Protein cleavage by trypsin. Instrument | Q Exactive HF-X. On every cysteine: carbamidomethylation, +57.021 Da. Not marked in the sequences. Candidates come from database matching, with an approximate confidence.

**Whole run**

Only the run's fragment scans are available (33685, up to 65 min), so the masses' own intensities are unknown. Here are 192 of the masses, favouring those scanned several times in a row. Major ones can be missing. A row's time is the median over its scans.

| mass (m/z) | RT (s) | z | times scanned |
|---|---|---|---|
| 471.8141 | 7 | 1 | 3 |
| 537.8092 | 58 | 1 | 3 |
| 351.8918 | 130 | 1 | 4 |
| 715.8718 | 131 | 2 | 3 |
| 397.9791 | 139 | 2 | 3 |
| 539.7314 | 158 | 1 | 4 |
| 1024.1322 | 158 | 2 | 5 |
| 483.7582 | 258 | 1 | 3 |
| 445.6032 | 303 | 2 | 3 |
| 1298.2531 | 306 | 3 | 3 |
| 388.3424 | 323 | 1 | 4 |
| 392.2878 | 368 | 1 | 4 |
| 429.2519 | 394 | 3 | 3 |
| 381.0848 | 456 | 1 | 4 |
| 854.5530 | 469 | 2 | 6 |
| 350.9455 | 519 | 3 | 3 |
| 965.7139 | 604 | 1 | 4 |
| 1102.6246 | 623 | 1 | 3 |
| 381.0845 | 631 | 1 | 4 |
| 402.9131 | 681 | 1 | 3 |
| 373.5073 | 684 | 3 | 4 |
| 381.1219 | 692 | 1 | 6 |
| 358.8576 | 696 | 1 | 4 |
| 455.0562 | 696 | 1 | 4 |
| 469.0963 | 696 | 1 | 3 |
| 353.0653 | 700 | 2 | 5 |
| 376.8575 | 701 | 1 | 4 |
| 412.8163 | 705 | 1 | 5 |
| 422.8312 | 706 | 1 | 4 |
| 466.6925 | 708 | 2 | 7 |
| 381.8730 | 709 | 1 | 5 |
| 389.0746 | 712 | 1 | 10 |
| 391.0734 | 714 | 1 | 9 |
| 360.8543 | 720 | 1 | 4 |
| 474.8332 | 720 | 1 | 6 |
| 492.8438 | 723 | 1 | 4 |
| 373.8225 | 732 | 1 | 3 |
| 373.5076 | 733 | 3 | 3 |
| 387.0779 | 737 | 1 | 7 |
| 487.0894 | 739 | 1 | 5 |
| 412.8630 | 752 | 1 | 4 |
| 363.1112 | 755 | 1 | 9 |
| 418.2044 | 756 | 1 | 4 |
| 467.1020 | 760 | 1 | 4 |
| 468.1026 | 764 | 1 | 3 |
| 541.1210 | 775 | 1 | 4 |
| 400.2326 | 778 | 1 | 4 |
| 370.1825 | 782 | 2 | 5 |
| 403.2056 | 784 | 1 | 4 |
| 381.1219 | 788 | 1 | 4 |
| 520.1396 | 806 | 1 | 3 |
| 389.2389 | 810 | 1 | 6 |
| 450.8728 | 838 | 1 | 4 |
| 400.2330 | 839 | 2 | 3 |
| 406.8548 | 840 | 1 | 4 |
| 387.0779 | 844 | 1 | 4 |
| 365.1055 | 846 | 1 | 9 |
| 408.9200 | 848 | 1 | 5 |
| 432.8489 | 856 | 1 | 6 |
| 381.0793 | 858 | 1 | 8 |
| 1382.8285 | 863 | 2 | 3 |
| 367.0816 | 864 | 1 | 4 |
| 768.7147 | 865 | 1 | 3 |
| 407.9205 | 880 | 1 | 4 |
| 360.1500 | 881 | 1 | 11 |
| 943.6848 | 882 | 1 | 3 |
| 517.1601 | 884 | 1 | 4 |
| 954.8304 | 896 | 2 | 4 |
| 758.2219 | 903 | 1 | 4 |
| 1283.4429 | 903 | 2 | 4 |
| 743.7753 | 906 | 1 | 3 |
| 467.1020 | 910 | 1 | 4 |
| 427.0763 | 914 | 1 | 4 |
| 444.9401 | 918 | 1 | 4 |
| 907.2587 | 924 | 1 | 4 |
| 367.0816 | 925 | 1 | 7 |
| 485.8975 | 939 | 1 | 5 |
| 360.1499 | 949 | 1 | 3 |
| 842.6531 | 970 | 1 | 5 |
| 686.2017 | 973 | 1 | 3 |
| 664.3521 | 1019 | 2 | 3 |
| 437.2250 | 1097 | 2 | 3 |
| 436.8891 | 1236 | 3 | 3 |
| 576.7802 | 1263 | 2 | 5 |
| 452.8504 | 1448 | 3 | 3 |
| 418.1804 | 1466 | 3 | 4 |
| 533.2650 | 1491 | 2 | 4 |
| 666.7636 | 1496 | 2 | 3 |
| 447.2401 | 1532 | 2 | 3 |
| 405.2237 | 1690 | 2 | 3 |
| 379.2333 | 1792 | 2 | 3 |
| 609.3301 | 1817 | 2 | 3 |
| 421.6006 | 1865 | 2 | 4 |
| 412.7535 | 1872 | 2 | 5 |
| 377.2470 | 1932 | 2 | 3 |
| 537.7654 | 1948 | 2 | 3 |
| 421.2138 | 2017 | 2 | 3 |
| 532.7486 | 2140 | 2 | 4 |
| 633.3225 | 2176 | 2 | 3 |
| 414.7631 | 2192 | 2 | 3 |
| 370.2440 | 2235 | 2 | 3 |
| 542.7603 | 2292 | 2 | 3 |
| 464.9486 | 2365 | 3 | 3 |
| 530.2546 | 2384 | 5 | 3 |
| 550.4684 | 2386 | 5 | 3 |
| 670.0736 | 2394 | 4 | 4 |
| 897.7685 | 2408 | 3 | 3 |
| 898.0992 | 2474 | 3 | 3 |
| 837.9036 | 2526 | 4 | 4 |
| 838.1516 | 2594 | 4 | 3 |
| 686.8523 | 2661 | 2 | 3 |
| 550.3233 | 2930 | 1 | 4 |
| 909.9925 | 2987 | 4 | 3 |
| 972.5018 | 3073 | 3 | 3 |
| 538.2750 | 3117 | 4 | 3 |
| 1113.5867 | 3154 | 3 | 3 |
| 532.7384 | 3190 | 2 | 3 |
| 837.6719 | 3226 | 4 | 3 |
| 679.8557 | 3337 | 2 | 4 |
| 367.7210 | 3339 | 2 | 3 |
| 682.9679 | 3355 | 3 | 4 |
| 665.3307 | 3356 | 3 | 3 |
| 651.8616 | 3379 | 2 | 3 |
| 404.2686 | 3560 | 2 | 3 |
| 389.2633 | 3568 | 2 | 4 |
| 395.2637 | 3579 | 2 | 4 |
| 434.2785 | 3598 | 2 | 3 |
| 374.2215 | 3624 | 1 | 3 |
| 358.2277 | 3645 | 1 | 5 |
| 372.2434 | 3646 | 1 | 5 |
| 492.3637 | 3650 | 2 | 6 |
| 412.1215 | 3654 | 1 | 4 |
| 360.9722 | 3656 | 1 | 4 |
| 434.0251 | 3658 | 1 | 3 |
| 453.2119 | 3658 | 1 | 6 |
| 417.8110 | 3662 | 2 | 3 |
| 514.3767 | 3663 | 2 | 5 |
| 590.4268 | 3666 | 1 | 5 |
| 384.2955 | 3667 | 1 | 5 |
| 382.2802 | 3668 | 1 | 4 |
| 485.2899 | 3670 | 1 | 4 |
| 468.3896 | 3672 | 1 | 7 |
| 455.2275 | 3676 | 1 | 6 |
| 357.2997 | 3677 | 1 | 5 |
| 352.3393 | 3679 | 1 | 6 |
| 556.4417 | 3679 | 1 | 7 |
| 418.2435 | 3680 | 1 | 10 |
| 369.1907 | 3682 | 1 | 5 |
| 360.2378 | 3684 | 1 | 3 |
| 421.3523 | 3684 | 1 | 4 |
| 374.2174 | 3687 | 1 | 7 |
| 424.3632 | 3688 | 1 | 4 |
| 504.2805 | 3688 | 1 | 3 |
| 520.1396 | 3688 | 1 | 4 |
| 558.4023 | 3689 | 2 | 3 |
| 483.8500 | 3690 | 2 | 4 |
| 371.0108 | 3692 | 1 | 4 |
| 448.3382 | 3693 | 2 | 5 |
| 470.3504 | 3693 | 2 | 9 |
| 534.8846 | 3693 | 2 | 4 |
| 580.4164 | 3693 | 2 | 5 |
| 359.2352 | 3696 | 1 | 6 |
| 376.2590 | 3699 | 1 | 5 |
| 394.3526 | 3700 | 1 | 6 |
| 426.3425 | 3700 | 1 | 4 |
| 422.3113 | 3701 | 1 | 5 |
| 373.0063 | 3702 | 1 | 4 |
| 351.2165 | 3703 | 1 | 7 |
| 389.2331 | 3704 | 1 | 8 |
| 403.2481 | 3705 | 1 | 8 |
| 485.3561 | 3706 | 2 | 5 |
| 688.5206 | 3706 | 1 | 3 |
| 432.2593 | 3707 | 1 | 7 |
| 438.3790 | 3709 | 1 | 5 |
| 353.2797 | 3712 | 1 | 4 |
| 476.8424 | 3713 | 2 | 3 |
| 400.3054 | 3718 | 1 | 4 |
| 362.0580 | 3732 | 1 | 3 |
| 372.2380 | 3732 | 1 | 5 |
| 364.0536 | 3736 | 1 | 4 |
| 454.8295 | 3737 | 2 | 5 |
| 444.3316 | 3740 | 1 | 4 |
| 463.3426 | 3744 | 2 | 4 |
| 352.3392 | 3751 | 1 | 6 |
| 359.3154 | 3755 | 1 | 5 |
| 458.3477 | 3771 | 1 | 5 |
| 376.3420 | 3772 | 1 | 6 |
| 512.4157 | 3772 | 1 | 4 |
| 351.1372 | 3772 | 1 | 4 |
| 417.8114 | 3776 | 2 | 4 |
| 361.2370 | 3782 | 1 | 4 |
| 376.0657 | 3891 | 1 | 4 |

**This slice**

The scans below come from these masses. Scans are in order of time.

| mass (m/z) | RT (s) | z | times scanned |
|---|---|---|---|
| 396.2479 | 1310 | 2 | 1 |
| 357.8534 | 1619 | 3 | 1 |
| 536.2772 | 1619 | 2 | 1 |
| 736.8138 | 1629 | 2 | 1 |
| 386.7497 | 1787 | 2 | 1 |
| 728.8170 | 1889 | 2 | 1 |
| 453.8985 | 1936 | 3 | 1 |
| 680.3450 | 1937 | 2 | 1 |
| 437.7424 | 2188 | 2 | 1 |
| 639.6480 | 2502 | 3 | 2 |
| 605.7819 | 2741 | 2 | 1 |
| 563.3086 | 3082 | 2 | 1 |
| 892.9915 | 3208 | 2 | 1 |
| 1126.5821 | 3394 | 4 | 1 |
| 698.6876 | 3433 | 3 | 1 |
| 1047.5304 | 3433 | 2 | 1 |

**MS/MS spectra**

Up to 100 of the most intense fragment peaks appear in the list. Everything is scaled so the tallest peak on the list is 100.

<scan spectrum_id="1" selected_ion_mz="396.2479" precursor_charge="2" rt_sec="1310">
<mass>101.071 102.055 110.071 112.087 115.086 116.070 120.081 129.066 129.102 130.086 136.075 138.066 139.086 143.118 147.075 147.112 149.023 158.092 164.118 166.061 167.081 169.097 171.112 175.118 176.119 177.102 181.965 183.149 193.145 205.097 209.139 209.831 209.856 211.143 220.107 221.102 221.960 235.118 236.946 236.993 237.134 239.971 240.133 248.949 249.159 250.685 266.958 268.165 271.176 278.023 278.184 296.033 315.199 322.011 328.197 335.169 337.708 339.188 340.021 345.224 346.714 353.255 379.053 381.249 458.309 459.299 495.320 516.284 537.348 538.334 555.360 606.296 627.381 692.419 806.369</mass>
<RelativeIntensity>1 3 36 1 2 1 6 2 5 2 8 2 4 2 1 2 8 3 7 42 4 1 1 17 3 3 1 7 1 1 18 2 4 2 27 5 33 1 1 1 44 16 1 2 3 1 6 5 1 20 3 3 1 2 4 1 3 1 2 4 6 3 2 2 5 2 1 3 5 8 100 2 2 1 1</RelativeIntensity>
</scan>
Putative peptide: VHPIGIR
Match probability: 0.80
Alternative assignments: anything else [0.20]
Matched peaks: y(5) at 555.36, b(2) at 237.13, imm. H at 110.07, a(2) at 209.14, y(1) at 175.12, y(5)-17 at 538.33, int. PI-28 at 183.15, y(6)^2 at 346.71, int. PIG at 268.17, y(4) at 458.31, y(3) at 345.22, y(3)-17 at 328.20, y(1)-17 at 158.09, y(5)^2 at 278.18, int. PI at 211.14, int. PIGI at 381.25, int. IG-28 at 143.12, int. IG at 171.11, imm. R-17 at 112.09, int. HP at 235.12, y(2)-17 at 271.18, y(6) at 692.42

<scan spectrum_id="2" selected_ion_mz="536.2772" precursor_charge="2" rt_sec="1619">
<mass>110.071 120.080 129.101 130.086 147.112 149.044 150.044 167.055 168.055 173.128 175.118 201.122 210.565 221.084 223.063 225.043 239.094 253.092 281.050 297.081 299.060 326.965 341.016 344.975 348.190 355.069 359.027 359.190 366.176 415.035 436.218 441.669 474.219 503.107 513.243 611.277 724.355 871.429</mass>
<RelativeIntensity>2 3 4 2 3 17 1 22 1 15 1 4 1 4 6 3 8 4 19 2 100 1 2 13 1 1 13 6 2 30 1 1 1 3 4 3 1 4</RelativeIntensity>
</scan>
Putative peptide: TVFLHDPDK
Match probability: 0.90
Matched peaks: a(2) at 173.13, y(3) at 359.19, y(7) at 871.43, b(2) at 201.12, y(1)-18 at 129.10, imm. F at 120.08, y(1) at 147.11, y(5) at 611.28, y(1)-17 at 130.09, imm. H at 110.07, y(4) at 474.22, b(3) at 348.19, y(7)^2 at 436.22, y(6) at 724.36

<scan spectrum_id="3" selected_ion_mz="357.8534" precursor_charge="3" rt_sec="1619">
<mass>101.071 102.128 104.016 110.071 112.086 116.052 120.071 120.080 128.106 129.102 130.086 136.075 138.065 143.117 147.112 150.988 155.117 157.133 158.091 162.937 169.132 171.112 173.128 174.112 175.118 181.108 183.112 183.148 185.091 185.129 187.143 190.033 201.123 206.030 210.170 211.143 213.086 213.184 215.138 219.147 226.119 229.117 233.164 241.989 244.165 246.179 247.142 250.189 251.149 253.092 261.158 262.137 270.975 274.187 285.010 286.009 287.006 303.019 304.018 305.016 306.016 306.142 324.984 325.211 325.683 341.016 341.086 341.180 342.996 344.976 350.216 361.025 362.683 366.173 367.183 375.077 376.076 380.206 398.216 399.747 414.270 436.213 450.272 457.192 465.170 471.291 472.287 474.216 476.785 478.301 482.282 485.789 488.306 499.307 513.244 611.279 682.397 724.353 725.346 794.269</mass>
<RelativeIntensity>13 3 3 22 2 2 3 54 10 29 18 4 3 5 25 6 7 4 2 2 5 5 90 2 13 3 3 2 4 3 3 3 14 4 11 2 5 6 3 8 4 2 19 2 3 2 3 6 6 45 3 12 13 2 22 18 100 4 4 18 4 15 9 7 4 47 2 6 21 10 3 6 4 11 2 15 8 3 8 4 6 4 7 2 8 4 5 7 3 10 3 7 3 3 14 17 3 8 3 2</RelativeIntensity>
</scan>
Same neutral mass as scan 2, at another charge and at about the same time. The peaks in common include that scan's b(2), y(1), y(4), y(5), y(6) and y(7)^2.
Putative peptide: TVFLHDPDK
Match probability: 0.99
Matched peaks: a(2) at 173.13, imm. F at 120.08, y(1)-18 at 129.10, y(1) at 147.11, imm. H at 110.07, y(1)-17 at 130.09, y(5) at 611.28, y(5)^2 at 306.14, int. FLHD at 513.24, b(2) at 201.12, y(2) at 262.14, int. LHD at 366.17, y(6) at 724.35, int. FLH at 398.22, int. HDPD at 465.17, y(4) at 474.22, y(3)-18 at 341.18, y(6)^2 at 362.68, y(7)^2 at 436.21, b(2)-18 at 183.11, y(4)-17 at 457.19

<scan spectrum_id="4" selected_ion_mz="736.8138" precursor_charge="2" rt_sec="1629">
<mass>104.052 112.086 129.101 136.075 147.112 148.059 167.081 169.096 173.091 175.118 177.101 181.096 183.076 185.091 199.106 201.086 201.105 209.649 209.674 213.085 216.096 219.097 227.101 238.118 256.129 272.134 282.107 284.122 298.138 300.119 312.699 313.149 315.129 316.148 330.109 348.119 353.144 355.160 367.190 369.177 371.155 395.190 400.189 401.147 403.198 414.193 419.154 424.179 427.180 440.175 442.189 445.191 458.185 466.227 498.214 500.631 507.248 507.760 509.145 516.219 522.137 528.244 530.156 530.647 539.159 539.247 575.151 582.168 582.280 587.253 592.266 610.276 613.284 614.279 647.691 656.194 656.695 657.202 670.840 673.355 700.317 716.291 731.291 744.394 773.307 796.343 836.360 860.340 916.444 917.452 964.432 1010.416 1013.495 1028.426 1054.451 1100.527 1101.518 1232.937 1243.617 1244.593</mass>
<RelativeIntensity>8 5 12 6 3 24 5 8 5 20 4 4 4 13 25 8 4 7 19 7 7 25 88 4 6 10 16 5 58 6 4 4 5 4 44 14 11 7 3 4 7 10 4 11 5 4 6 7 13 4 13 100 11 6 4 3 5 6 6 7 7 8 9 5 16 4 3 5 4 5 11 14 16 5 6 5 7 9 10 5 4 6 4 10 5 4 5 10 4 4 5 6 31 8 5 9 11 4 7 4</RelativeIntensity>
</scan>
Putative peptide: EAM[Oxidation]APEAGSPAPEAE
Match probability: 0.99
Matched peaks: y(4) at 445.19, int. APE at 298.14, b(3)-18 at 330.11, y(2) at 219.10, y(1) at 148.06, y(6) at 613.28, b(3) at 348.12, y(4)-18 at 427.18, int. PEAGS at 442.19, b(4)-18 at 401.15, int. PAPE at 395.19, b(9) at 860.34, b(11) at 1028.43, imm. M at 104.05, b(2) at 201.09, b(5) at 516.22, b(4)-64 at 355.16, int. AGS at 216.10, b(7) at 716.29, b(11)-18 at 1010.42, int. SPA at 256.13, int. PAPEA at 466.23, b(4) at 419.15, b(3)-64 at 284.12, b(8) at 773.31, a(2) at 173.09, b(11)-64 at 964.43, y(11) at 1054.45, int. APEA at 369.18, b(2)-18 at 183.08, int. AGSP at 313.15, int. SPA-18 at 238.12, y(7) at 700.32, y(5)-18 at 498.21, b(9)-64 at 796.34

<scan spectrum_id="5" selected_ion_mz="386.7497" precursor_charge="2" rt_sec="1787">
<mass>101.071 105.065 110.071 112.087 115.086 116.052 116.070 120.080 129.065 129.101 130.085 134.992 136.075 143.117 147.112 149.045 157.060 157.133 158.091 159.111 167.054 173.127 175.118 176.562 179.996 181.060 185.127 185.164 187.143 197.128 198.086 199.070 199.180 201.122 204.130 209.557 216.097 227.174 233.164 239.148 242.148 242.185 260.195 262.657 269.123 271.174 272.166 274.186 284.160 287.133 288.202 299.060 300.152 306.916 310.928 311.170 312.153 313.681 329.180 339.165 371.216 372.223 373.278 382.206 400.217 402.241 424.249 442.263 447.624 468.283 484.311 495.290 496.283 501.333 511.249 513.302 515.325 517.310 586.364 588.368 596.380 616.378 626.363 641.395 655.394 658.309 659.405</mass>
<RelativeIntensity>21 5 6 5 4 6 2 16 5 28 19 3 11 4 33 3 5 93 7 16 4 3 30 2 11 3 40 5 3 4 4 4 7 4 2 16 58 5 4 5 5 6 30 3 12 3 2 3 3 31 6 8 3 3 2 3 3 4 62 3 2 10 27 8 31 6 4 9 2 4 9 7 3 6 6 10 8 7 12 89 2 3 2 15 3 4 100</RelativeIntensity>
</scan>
Putative peptide: LASQLLK
Match probability: 0.99
Matched peaks: y(6) at 659.41, a(2) at 157.13, y(5) at 588.37, int. SQL at 329.18, int. SQ at 216.10, b(2) at 185.13, y(1) at 147.11, b(4) at 400.22, int. ASQ at 287.13, y(2) at 260.20, y(1)-18 at 129.10, y(3) at 373.28, imm. Q at 101.07, y(1)-17 at 130.09, y(6)-18 at 641.40, int. ASQ-18 at 269.12, b(5) at 513.30, a(4) at 372.22, int. SQLL at 442.26, y(4)-17 at 484.31, b(4)-18 at 382.21, b(5)-18 at 495.29, int. LL-28 at 199.18, y(4) at 501.33, y(2)-18 at 242.19, int. LL at 227.17, int. QL at 242.15, int. SQ-18 at 198.09, int. SQL-18 at 311.17

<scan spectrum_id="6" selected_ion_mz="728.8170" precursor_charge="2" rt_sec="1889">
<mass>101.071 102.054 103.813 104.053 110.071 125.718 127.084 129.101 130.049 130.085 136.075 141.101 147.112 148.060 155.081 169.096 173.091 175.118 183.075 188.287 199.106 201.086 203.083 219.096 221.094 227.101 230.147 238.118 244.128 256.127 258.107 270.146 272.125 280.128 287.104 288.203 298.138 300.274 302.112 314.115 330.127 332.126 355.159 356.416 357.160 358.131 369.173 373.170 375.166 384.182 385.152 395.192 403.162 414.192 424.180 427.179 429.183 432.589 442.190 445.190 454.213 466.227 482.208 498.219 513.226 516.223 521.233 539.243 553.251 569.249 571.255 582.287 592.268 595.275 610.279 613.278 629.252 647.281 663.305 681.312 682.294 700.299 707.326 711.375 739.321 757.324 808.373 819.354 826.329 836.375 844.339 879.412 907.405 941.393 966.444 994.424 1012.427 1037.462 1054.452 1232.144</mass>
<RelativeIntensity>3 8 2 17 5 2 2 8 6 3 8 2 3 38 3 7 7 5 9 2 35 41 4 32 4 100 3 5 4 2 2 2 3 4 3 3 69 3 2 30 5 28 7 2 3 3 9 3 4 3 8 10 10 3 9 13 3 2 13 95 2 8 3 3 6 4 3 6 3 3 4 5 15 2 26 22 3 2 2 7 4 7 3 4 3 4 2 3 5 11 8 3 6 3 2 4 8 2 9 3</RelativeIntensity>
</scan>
Relative to scan 4, the neutral mass is about 15.99 Da lighter. The peaks in common include scan 4's b(2), y(1), y(2), y(4), y(6) and y(11). Moved by the same mass: scan 4's b(3) to 332.13, b(4) to 403.16, b(7) to 700.30, b(8) to 757.32, b(9) to 844.34.
Putative peptide: EAMAPEAGSPAPEAE
Match probability: 0.99
Matched peaks: int. PE at 227.10, y(4) at 445.19, int. APE at 298.14, b(2) at 201.09, y(1) at 148.06, int. PE-28 at 199.11, y(2) at 219.10, b(3)-18 at 314.12, b(3) at 332.13, y(6) at 613.28, imm. M at 104.05, y(4)-18 at 427.18, int. PEAGS at 442.19, int. PAPE at 395.19, b(4) at 403.16, y(11) at 1054.45, int. APEA at 369.17, b(2)-18 at 183.08, a(1) at 102.05, b(4)-18 at 385.15, b(9) at 844.34, int. PAPEA at 466.23, b(11) at 1012.43, int. PEAG at 355.16, b(7) at 700.30, int. AP at 169.10, a(2) at 173.09, int. PEAGSP at 539.24, y(1)-18 at 130.05, int. SPA-18 at 238.12, b(9)-18 at 826.33, y(3)-18 at 330.13, b(11)-18 at 994.42, int. APE-18 at 280.13, b(8) at 757.32, b(7)-18 at 682.29, int. AM at 203.08, y(5) at 516.22, a(4) at 375.17, b(8)-18 at 739.32, b(6) at 629.25, y(5)-18 at 498.22, b(10) at 941.39, b(5)-18 at 482.21, int. EAG at 258.11, int. AP-28 at 141.10, y(6)-18 at 595.28, int. SPA at 256.13

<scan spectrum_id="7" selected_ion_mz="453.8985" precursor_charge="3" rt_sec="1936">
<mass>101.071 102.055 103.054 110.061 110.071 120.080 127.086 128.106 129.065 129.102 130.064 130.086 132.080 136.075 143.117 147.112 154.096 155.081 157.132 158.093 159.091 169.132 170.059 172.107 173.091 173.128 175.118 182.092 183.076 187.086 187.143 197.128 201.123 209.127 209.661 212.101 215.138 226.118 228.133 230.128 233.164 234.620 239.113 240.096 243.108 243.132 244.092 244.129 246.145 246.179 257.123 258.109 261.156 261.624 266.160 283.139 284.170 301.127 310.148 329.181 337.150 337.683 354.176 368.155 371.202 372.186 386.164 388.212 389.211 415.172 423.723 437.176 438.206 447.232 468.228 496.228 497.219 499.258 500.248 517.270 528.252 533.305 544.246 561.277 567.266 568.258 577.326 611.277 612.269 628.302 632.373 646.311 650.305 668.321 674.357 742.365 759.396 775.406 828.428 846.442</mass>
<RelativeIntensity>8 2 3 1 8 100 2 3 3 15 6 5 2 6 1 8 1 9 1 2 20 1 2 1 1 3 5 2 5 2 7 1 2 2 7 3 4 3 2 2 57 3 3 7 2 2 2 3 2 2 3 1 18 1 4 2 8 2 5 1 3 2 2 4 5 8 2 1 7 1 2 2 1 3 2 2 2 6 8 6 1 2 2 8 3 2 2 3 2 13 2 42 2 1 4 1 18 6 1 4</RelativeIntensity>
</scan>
Putative peptide: QAGAWATINYHK
Match probability: 0.99
Matched peaks: imm. W at 159.09, y(1)-18 at 129.10, imm. H at 110.07, a(1) at 101.07, y(2) at 284.17, y(1) at 147.11, y(4) at 561.28, b(3)-17 at 240.10, imm. Y at 136.08, y(6) at 775.41, y(1)-17 at 130.09, b(4)-18 at 310.15, b(2)-17 at 183.08, y(2)-18 at 266.16, y(7) at 846.44, y(5) at 674.36, b(6)-18 at 567.27, b(3) at 257.12, b(3)-18 at 239.11, y(3) at 447.23, b(5)-18 at 496.23, b(2)-18 at 182.09, y(4)-17 at 544.25, y(7)^2 at 423.72, y(5)^2 at 337.68, y(7)-18 at 828.43, int. NYH at 415.17, a(2) at 172.11, int. INYH at 528.25, int. TIN at 329.18
Looks chimeric with: FLEQQNK/2 at m/z 453.74, with b(2) at 261.16, y(3) at 389.21, y(4) at 517.27, b(5) at 646.31, y(6) at 759.40

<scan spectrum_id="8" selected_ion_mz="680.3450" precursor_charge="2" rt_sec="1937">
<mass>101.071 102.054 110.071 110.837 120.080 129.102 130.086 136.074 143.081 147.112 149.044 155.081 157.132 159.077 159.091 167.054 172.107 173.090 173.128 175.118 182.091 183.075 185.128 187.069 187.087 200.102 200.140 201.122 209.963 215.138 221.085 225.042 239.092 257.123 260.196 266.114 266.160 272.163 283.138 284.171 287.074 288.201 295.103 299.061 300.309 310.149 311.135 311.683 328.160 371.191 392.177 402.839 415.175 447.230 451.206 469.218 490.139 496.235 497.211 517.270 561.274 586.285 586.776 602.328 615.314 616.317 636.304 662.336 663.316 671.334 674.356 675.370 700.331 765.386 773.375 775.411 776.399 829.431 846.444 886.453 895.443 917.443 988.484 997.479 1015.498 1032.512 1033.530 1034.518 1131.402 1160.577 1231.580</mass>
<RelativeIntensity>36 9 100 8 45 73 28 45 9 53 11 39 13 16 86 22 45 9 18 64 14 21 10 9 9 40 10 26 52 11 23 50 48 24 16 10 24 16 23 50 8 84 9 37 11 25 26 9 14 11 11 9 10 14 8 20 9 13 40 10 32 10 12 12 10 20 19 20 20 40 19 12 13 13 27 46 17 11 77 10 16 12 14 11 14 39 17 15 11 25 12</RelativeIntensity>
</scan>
Same neutral mass as scan 7, in a different charge state and at about the same time. Recurring here: that scan's b(3), y(1), y(2), y(3), y(4), y(5), y(6) and y(7).
Putative peptide: QAGAWATINYHK
Match probability: 0.99
Matched peaks: imm. H at 110.07, imm. W at 159.09, y(7) at 846.44, y(1)-18 at 129.10, y(1) at 147.11, y(2) at 284.17, y(6) at 775.41, a(2) at 172.11, imm. Y at 136.07, b(5)-17 at 497.21, parent-18^2 at 671.33, b(2) at 200.10, int. AT-18 at 155.08, y(8) at 1032.51, a(1) at 101.07, y(4) at 561.27, y(1)-17 at 130.09, b(4)-17 at 311.14, b(4)-18 at 310.15, y(10) at 1160.58, b(3) at 257.12, y(2)-18 at 266.16, b(2)-17 at 183.08, y(11)^2 at 616.32, y(5) at 674.36, b(9)-18 at 895.44, y(3) at 447.23, b(4) at 328.16, y(8)-17 at 1015.50, b(2)-18 at 182.09, b(5)-18 at 496.24, int. TI at 215.14, int. AT at 173.09

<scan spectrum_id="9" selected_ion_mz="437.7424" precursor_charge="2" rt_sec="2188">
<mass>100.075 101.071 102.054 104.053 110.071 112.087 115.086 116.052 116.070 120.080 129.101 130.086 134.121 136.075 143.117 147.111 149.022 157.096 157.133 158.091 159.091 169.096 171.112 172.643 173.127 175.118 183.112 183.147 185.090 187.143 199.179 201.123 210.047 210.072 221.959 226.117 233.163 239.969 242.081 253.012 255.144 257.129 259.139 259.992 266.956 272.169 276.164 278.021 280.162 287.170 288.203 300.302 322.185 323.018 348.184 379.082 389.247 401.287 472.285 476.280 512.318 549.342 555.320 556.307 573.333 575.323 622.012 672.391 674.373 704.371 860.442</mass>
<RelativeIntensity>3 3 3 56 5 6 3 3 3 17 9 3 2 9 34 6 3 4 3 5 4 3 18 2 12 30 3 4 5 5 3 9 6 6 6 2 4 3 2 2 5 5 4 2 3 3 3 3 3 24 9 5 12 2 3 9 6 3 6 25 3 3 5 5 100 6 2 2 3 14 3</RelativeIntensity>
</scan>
Putative peptide: GLMPSITR
Match probability: 0.99
Matched peaks: y(5) at 573.33, imm. M at 104.05, a(2) at 143.12, y(1) at 175.12, y(4) at 476.28, y(5)^2 at 287.17, b(2) at 171.11, y(6) at 704.37, int. SI-28 at 173.13, int. SI at 201.12, y(3) at 389.25, imm. R-17 at 112.09, y(5)-18 at 555.32, y(5)-17 at 556.31, int. PS at 185.09, y(1)-17 at 158.09, int. PS-28 at 157.10, y(2)-17 at 259.14, int. SI-18 at 183.11, y(2) at 276.16

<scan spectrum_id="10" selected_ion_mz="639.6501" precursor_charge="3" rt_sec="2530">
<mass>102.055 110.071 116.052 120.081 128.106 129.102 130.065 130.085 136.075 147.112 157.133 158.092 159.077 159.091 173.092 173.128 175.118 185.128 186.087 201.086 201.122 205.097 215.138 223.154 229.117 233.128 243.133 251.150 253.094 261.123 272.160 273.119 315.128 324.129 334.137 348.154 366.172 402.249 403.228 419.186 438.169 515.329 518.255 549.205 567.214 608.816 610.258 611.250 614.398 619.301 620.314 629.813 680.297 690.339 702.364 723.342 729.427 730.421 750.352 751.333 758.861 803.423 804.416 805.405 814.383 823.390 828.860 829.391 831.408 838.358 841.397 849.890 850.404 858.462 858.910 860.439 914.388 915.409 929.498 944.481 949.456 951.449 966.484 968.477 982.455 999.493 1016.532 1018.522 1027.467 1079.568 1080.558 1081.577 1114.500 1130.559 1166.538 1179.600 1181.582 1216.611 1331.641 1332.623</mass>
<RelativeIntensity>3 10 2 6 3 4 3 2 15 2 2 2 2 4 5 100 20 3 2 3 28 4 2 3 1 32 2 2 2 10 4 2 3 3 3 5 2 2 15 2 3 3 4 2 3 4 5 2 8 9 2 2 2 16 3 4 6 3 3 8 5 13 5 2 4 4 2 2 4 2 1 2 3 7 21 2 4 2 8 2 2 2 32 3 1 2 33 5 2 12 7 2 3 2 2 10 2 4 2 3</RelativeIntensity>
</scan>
Putative peptide: SLAENADHIYLATDLDR
Match probability: 0.99
Matched peaks: a(2) at 173.13, y(8) at 966.48, b(2) at 201.12, y(15)^2 at 858.91, y(1) at 175.12, y(6) at 690.34, imm. Y at 136.08, y(3) at 403.23, y(7) at 803.42, y(9) at 1079.57, imm. H at 110.07, y(5) at 619.30, int. AT at 173.09, y(4) at 518.26, b(3) at 272.16, y(14)-18^2 at 814.38, y(10)^2 at 608.82, y(14)^2 at 823.39, int. AE at 201.09, int. LA at 185.13, int. AEN at 315.13, y(13)-17^2 at 750.35, int. NADH at 438.17, imm. E at 102.06, int. ADH at 324.13, int. HI-28 at 223.15, y(1)-17 at 158.09, int. DH at 253.09, int. LA-28 at 157.13, y(11) at 1331.64, b(9) at 951.45, int. HI at 251.15, y(8)-17 at 949.46, y(2)-17 at 273.12, int. NA at 186.09, b(8) at 838.36, int. DL at 229.12

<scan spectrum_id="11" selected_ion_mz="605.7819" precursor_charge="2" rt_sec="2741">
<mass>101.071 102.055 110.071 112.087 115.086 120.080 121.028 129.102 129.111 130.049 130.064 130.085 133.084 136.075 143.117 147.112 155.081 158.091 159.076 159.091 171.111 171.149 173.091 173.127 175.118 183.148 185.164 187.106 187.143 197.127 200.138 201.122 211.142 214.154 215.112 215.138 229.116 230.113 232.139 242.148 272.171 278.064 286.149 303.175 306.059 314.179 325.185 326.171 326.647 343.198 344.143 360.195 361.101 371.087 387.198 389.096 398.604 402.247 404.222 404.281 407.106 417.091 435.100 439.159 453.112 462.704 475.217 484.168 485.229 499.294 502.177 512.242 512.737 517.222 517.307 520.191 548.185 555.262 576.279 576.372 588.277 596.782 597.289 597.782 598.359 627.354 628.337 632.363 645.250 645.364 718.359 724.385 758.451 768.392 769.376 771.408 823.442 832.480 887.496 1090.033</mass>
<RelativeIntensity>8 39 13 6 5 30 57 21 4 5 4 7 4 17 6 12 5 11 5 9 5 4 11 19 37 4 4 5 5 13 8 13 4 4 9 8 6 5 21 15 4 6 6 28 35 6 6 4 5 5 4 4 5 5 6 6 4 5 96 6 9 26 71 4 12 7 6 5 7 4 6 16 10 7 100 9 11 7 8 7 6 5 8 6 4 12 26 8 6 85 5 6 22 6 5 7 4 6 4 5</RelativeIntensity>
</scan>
Putative peptide: no reliable match

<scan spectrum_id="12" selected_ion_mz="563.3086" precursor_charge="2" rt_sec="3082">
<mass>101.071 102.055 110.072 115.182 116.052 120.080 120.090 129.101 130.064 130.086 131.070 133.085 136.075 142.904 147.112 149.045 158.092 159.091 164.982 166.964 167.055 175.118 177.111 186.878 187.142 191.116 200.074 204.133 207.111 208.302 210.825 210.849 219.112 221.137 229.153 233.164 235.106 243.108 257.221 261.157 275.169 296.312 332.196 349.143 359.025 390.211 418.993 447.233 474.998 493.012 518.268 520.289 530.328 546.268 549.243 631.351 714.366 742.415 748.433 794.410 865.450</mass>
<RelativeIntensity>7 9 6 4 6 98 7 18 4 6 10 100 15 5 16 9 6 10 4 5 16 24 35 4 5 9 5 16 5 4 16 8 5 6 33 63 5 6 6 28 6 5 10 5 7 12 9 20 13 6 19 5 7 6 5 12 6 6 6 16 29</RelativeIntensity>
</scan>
Putative peptide: LFAYLAGWGK
Match probability: 0.99
Matched peaks: imm. F at 120.08, a(2) at 233.16, y(8) at 865.45, b(2) at 261.16, y(4) at 447.23, y(5) at 518.27, y(1)-18 at 129.10, y(1) at 147.11, y(7) at 794.41, y(2) at 204.13, imm. Y at 136.08, y(6) at 631.35, y(3) at 390.21, imm. W at 159.09, b(3) at 332.20, int. FA-28 at 191.12, y(1)-17 at 130.09, int. AY at 235.11, int. FA at 219.11, int. AY-28 at 207.11

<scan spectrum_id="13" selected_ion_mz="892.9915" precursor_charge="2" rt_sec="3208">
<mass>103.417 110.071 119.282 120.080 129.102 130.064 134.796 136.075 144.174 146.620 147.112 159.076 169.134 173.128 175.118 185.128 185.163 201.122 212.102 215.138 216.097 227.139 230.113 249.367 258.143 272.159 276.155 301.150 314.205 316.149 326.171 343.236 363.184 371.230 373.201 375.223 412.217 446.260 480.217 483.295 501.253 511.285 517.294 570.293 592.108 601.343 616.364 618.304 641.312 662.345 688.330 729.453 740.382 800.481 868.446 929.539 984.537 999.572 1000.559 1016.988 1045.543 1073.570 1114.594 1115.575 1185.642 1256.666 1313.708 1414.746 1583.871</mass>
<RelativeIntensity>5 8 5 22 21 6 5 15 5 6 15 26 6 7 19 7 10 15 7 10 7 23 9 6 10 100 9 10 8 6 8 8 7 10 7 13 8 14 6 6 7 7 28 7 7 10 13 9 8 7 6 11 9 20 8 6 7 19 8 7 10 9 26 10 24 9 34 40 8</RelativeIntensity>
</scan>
Putative peptide: SALVTGAADAQALVAAVEK
Match probability: 0.99
Matched peaks: b(3) at 272.16, y(15) at 1414.75, y(14) at 1313.71, y(5) at 517.29, y(11) at 1114.59, b(2) at 159.08, y(12) at 1185.64, y(1)-18 at 129.10, y(8) at 800.48, y(10) at 999.57, int. VT at 201.12, y(1) at 147.11, y(4) at 446.26, y(6) at 616.36, y(3) at 375.22, y(7) at 729.45, y(2)-18 at 258.14, int. TGAA at 301.15, b(4) at 371.23, y(13) at 1256.67, int. TGA at 230.11, y(2) at 276.16, int. LVT at 314.21, int. TGA-18 at 212.10, int. AL at 185.13, b(6)-18 at 511.29, int. VT-28 at 173.13

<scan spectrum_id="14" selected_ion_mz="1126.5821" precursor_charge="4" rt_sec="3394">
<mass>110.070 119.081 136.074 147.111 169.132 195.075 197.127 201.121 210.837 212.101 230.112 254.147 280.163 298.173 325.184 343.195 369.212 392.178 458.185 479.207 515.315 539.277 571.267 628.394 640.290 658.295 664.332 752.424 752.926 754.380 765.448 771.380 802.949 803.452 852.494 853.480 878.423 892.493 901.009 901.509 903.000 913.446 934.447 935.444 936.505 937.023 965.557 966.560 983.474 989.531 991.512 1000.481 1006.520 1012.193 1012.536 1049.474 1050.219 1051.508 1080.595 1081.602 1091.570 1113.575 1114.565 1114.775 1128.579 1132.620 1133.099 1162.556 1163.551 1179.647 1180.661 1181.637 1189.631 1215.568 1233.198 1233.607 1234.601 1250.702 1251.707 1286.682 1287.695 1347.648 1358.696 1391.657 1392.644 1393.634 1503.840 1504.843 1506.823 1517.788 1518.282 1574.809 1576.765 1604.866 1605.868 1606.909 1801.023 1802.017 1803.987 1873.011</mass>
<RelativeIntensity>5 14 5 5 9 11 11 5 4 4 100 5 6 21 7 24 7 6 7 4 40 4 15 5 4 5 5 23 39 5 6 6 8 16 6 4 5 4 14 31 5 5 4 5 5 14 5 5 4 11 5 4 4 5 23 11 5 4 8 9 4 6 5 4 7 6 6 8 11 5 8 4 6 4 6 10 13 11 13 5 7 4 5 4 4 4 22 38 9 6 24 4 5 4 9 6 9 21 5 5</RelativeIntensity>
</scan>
Putative peptide: unidentified
A peptide near this m/z would explain some peaks: TQLPSGSELSLYDIAPVTPGVAVDLSHIPTAVK/3 at m/z 1125.94, with y(1) at 147.11, b(2) at 230.11, b(3) at 343.20, y(5) at 515.32, y(8) at 852.49, b(11) at 1113.58, y(12) at 1250.70, y(18) at 1801.02

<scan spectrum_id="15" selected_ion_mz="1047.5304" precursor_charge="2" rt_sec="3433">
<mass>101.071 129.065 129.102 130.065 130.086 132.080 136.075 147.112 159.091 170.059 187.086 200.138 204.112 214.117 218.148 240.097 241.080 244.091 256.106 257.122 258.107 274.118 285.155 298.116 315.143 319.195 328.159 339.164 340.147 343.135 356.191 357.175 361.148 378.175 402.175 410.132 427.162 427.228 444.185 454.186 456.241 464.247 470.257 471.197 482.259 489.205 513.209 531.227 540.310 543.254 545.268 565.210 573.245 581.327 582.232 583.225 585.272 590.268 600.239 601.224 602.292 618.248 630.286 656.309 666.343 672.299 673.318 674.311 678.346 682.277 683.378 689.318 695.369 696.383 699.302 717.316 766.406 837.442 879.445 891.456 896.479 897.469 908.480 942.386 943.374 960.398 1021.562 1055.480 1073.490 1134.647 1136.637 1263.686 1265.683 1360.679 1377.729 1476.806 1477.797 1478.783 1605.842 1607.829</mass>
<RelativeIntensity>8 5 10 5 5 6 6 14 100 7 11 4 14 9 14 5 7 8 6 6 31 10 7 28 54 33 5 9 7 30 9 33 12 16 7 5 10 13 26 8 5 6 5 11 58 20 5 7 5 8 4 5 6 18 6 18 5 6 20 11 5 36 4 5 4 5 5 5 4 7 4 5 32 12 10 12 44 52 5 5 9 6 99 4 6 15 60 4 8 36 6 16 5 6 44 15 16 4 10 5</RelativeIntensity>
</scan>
Putative peptide: SSWQEVNELIAAANVYTAK
Match probability: 0.99
Matched peaks: imm. W at 159.09, y(9) at 908.48, y(10) at 1021.56, y(4) at 482.26, int. WQ at 315.14, y(8) at 837.44, y(7) at 766.41, y(13) at 1377.73, y(11) at 1134.65, b(5) at 618.25, y(3) at 319.20, int. QEV at 357.18, y(6) at 695.37, int. QE at 258.11, b(3)-18 at 343.14, int. WQE at 444.19, b(4) at 489.21, b(5)-18 at 600.24, y(5) at 581.33, y(14) M+1 at 1477.80, y(12) at 1263.69, y(14) at 1476.81, b(8) at 960.40, y(2) at 218.15, y(1) at 147.11, b(3) at 361.15, b(6) at 717.32, b(4)-18 at 471.20, b(5)-17 at 601.22, int. SW at 274.12, y(1)-18 at 129.10, y(15) at 1605.84, b(6)-18 at 699.30, int. VN at 214.12, int. QEV-18 at 339.16, int. AANV at 356.19, int. WQEV at 543.25, int. NE at 244.09, b(9) at 1073.49, imm. Q at 101.07, int. SWQ at 402.18, int. ANV at 285.16, y(4)-18 at 464.25, int. SW-18 at 256.11, b(8)-17 at 943.37, imm. Y at 136.08, int. AAN at 257.12, int. NELI at 470.26, int. AAAN at 328.16, y(1)-17 at 130.09, int. QE-18 at 240.10, a(6) at 689.32, y(9)-17 at 891.46, int. VNEL at 456.24, y(6)-17 at 678.35, b(8)-18 at 942.39, y(2)-18 at 200.14, b(9)-18 at 1055.48

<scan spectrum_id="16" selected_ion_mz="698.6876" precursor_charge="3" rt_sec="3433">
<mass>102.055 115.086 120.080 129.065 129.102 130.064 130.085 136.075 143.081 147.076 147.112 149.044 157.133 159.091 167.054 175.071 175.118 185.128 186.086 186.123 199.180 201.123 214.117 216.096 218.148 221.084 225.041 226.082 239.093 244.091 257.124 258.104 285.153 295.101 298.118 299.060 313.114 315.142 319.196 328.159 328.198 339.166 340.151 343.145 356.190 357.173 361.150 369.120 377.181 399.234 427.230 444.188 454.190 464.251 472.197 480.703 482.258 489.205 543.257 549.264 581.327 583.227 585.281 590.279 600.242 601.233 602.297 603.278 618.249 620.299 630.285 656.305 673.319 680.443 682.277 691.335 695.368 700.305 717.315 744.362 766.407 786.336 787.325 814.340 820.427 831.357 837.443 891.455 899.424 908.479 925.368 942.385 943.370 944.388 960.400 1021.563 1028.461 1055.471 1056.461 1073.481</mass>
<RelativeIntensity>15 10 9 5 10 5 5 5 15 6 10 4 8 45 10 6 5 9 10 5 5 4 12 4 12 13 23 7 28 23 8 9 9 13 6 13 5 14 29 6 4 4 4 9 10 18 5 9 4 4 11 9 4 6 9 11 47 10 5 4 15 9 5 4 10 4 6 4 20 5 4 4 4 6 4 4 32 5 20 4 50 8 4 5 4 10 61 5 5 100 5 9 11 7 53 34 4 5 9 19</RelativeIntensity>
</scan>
The same neutral mass as scan 15, at another charge and at about the same time. The peaks in common include scan 15's y(3), y(4), y(5), y(6), y(7), y(8), y(9) and y(10).
Putative peptide: SSWQEVNELIAAANVYTAK
Match probability: 0.99
Matched peaks: y(9) at 908.48, y(8) at 837.44, b(8) at 960.40, y(7) at 766.41, y(4) at 482.26, imm. W at 159.09, y(10) at 1021.56, y(6) at 695.37, y(3) at 319.20, int. NE at 244.09, b(6) at 717.32, b(5) at 618.25, b(9) at 1073.48, int. QEV at 357.17, int. AA at 143.08, y(5) at 581.33, imm. E at 102.06, int. WQ at 315.14, y(2) at 218.15, int. VN at 214.12, b(8)-17 at 943.37, y(1)-18 at 129.10, int. AA-28 at 115.09, b(4) at 489.21, y(1) at 147.11, int. AANV at 356.19, b(5)-18 at 600.24, b(7) at 831.36, int. AN at 186.09, int. ANV at 285.15, int. WQE at 444.19, int. IA at 185.13, b(9)-17 at 1056.46, b(8)-18 at 942.39, int. AAN at 257.12, int. IA-28 at 157.13, int. NE-18 at 226.08, int. AAAN at 328.16, b(2) at 175.07, a(2) at 147.08, y(4)-18 at 464.25, int. WQEV at 543.26, int. VN-28 at 186.12, imm. Y at 136.08, y(1)-17 at 130.09, b(3) at 361.15, b(7)-17 at 814.34, b(9)-18 at 1055.47, y(9)-17 at 891.46, int. QEV-18 at 339.17, y(2)-17 at 201.12, int. NE-28 at 216.10, int. NVY at 377.18

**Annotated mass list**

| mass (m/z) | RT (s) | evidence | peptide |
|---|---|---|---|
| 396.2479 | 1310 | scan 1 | VHPIGIR (uncertain) |
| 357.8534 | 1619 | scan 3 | TVFLHDPDK |
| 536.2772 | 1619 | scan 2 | TVFLHDPDK |
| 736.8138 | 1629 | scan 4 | EAM[Oxidation]APEAGSPAPEAE |
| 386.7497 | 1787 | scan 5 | LASQLLK |
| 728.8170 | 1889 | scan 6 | EAMAPEAGSPAPEAE |
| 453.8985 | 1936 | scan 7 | QAGAWATINYHK |
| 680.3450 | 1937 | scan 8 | QAGAWATINYHK |
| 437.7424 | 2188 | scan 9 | GLMPSITR |
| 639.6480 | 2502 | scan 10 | SLAENADHIYLATDLDR |
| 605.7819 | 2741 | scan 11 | unassigned |
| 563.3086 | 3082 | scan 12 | LFAYLAGWGK |
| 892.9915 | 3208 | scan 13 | SALVTGAADAQALVAAVEK |
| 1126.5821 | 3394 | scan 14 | unassigned |
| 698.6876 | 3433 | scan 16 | SSWQEVNELIAAANVYTAK |
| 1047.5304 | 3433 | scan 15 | SSWQEVNELIAAANVYTAK |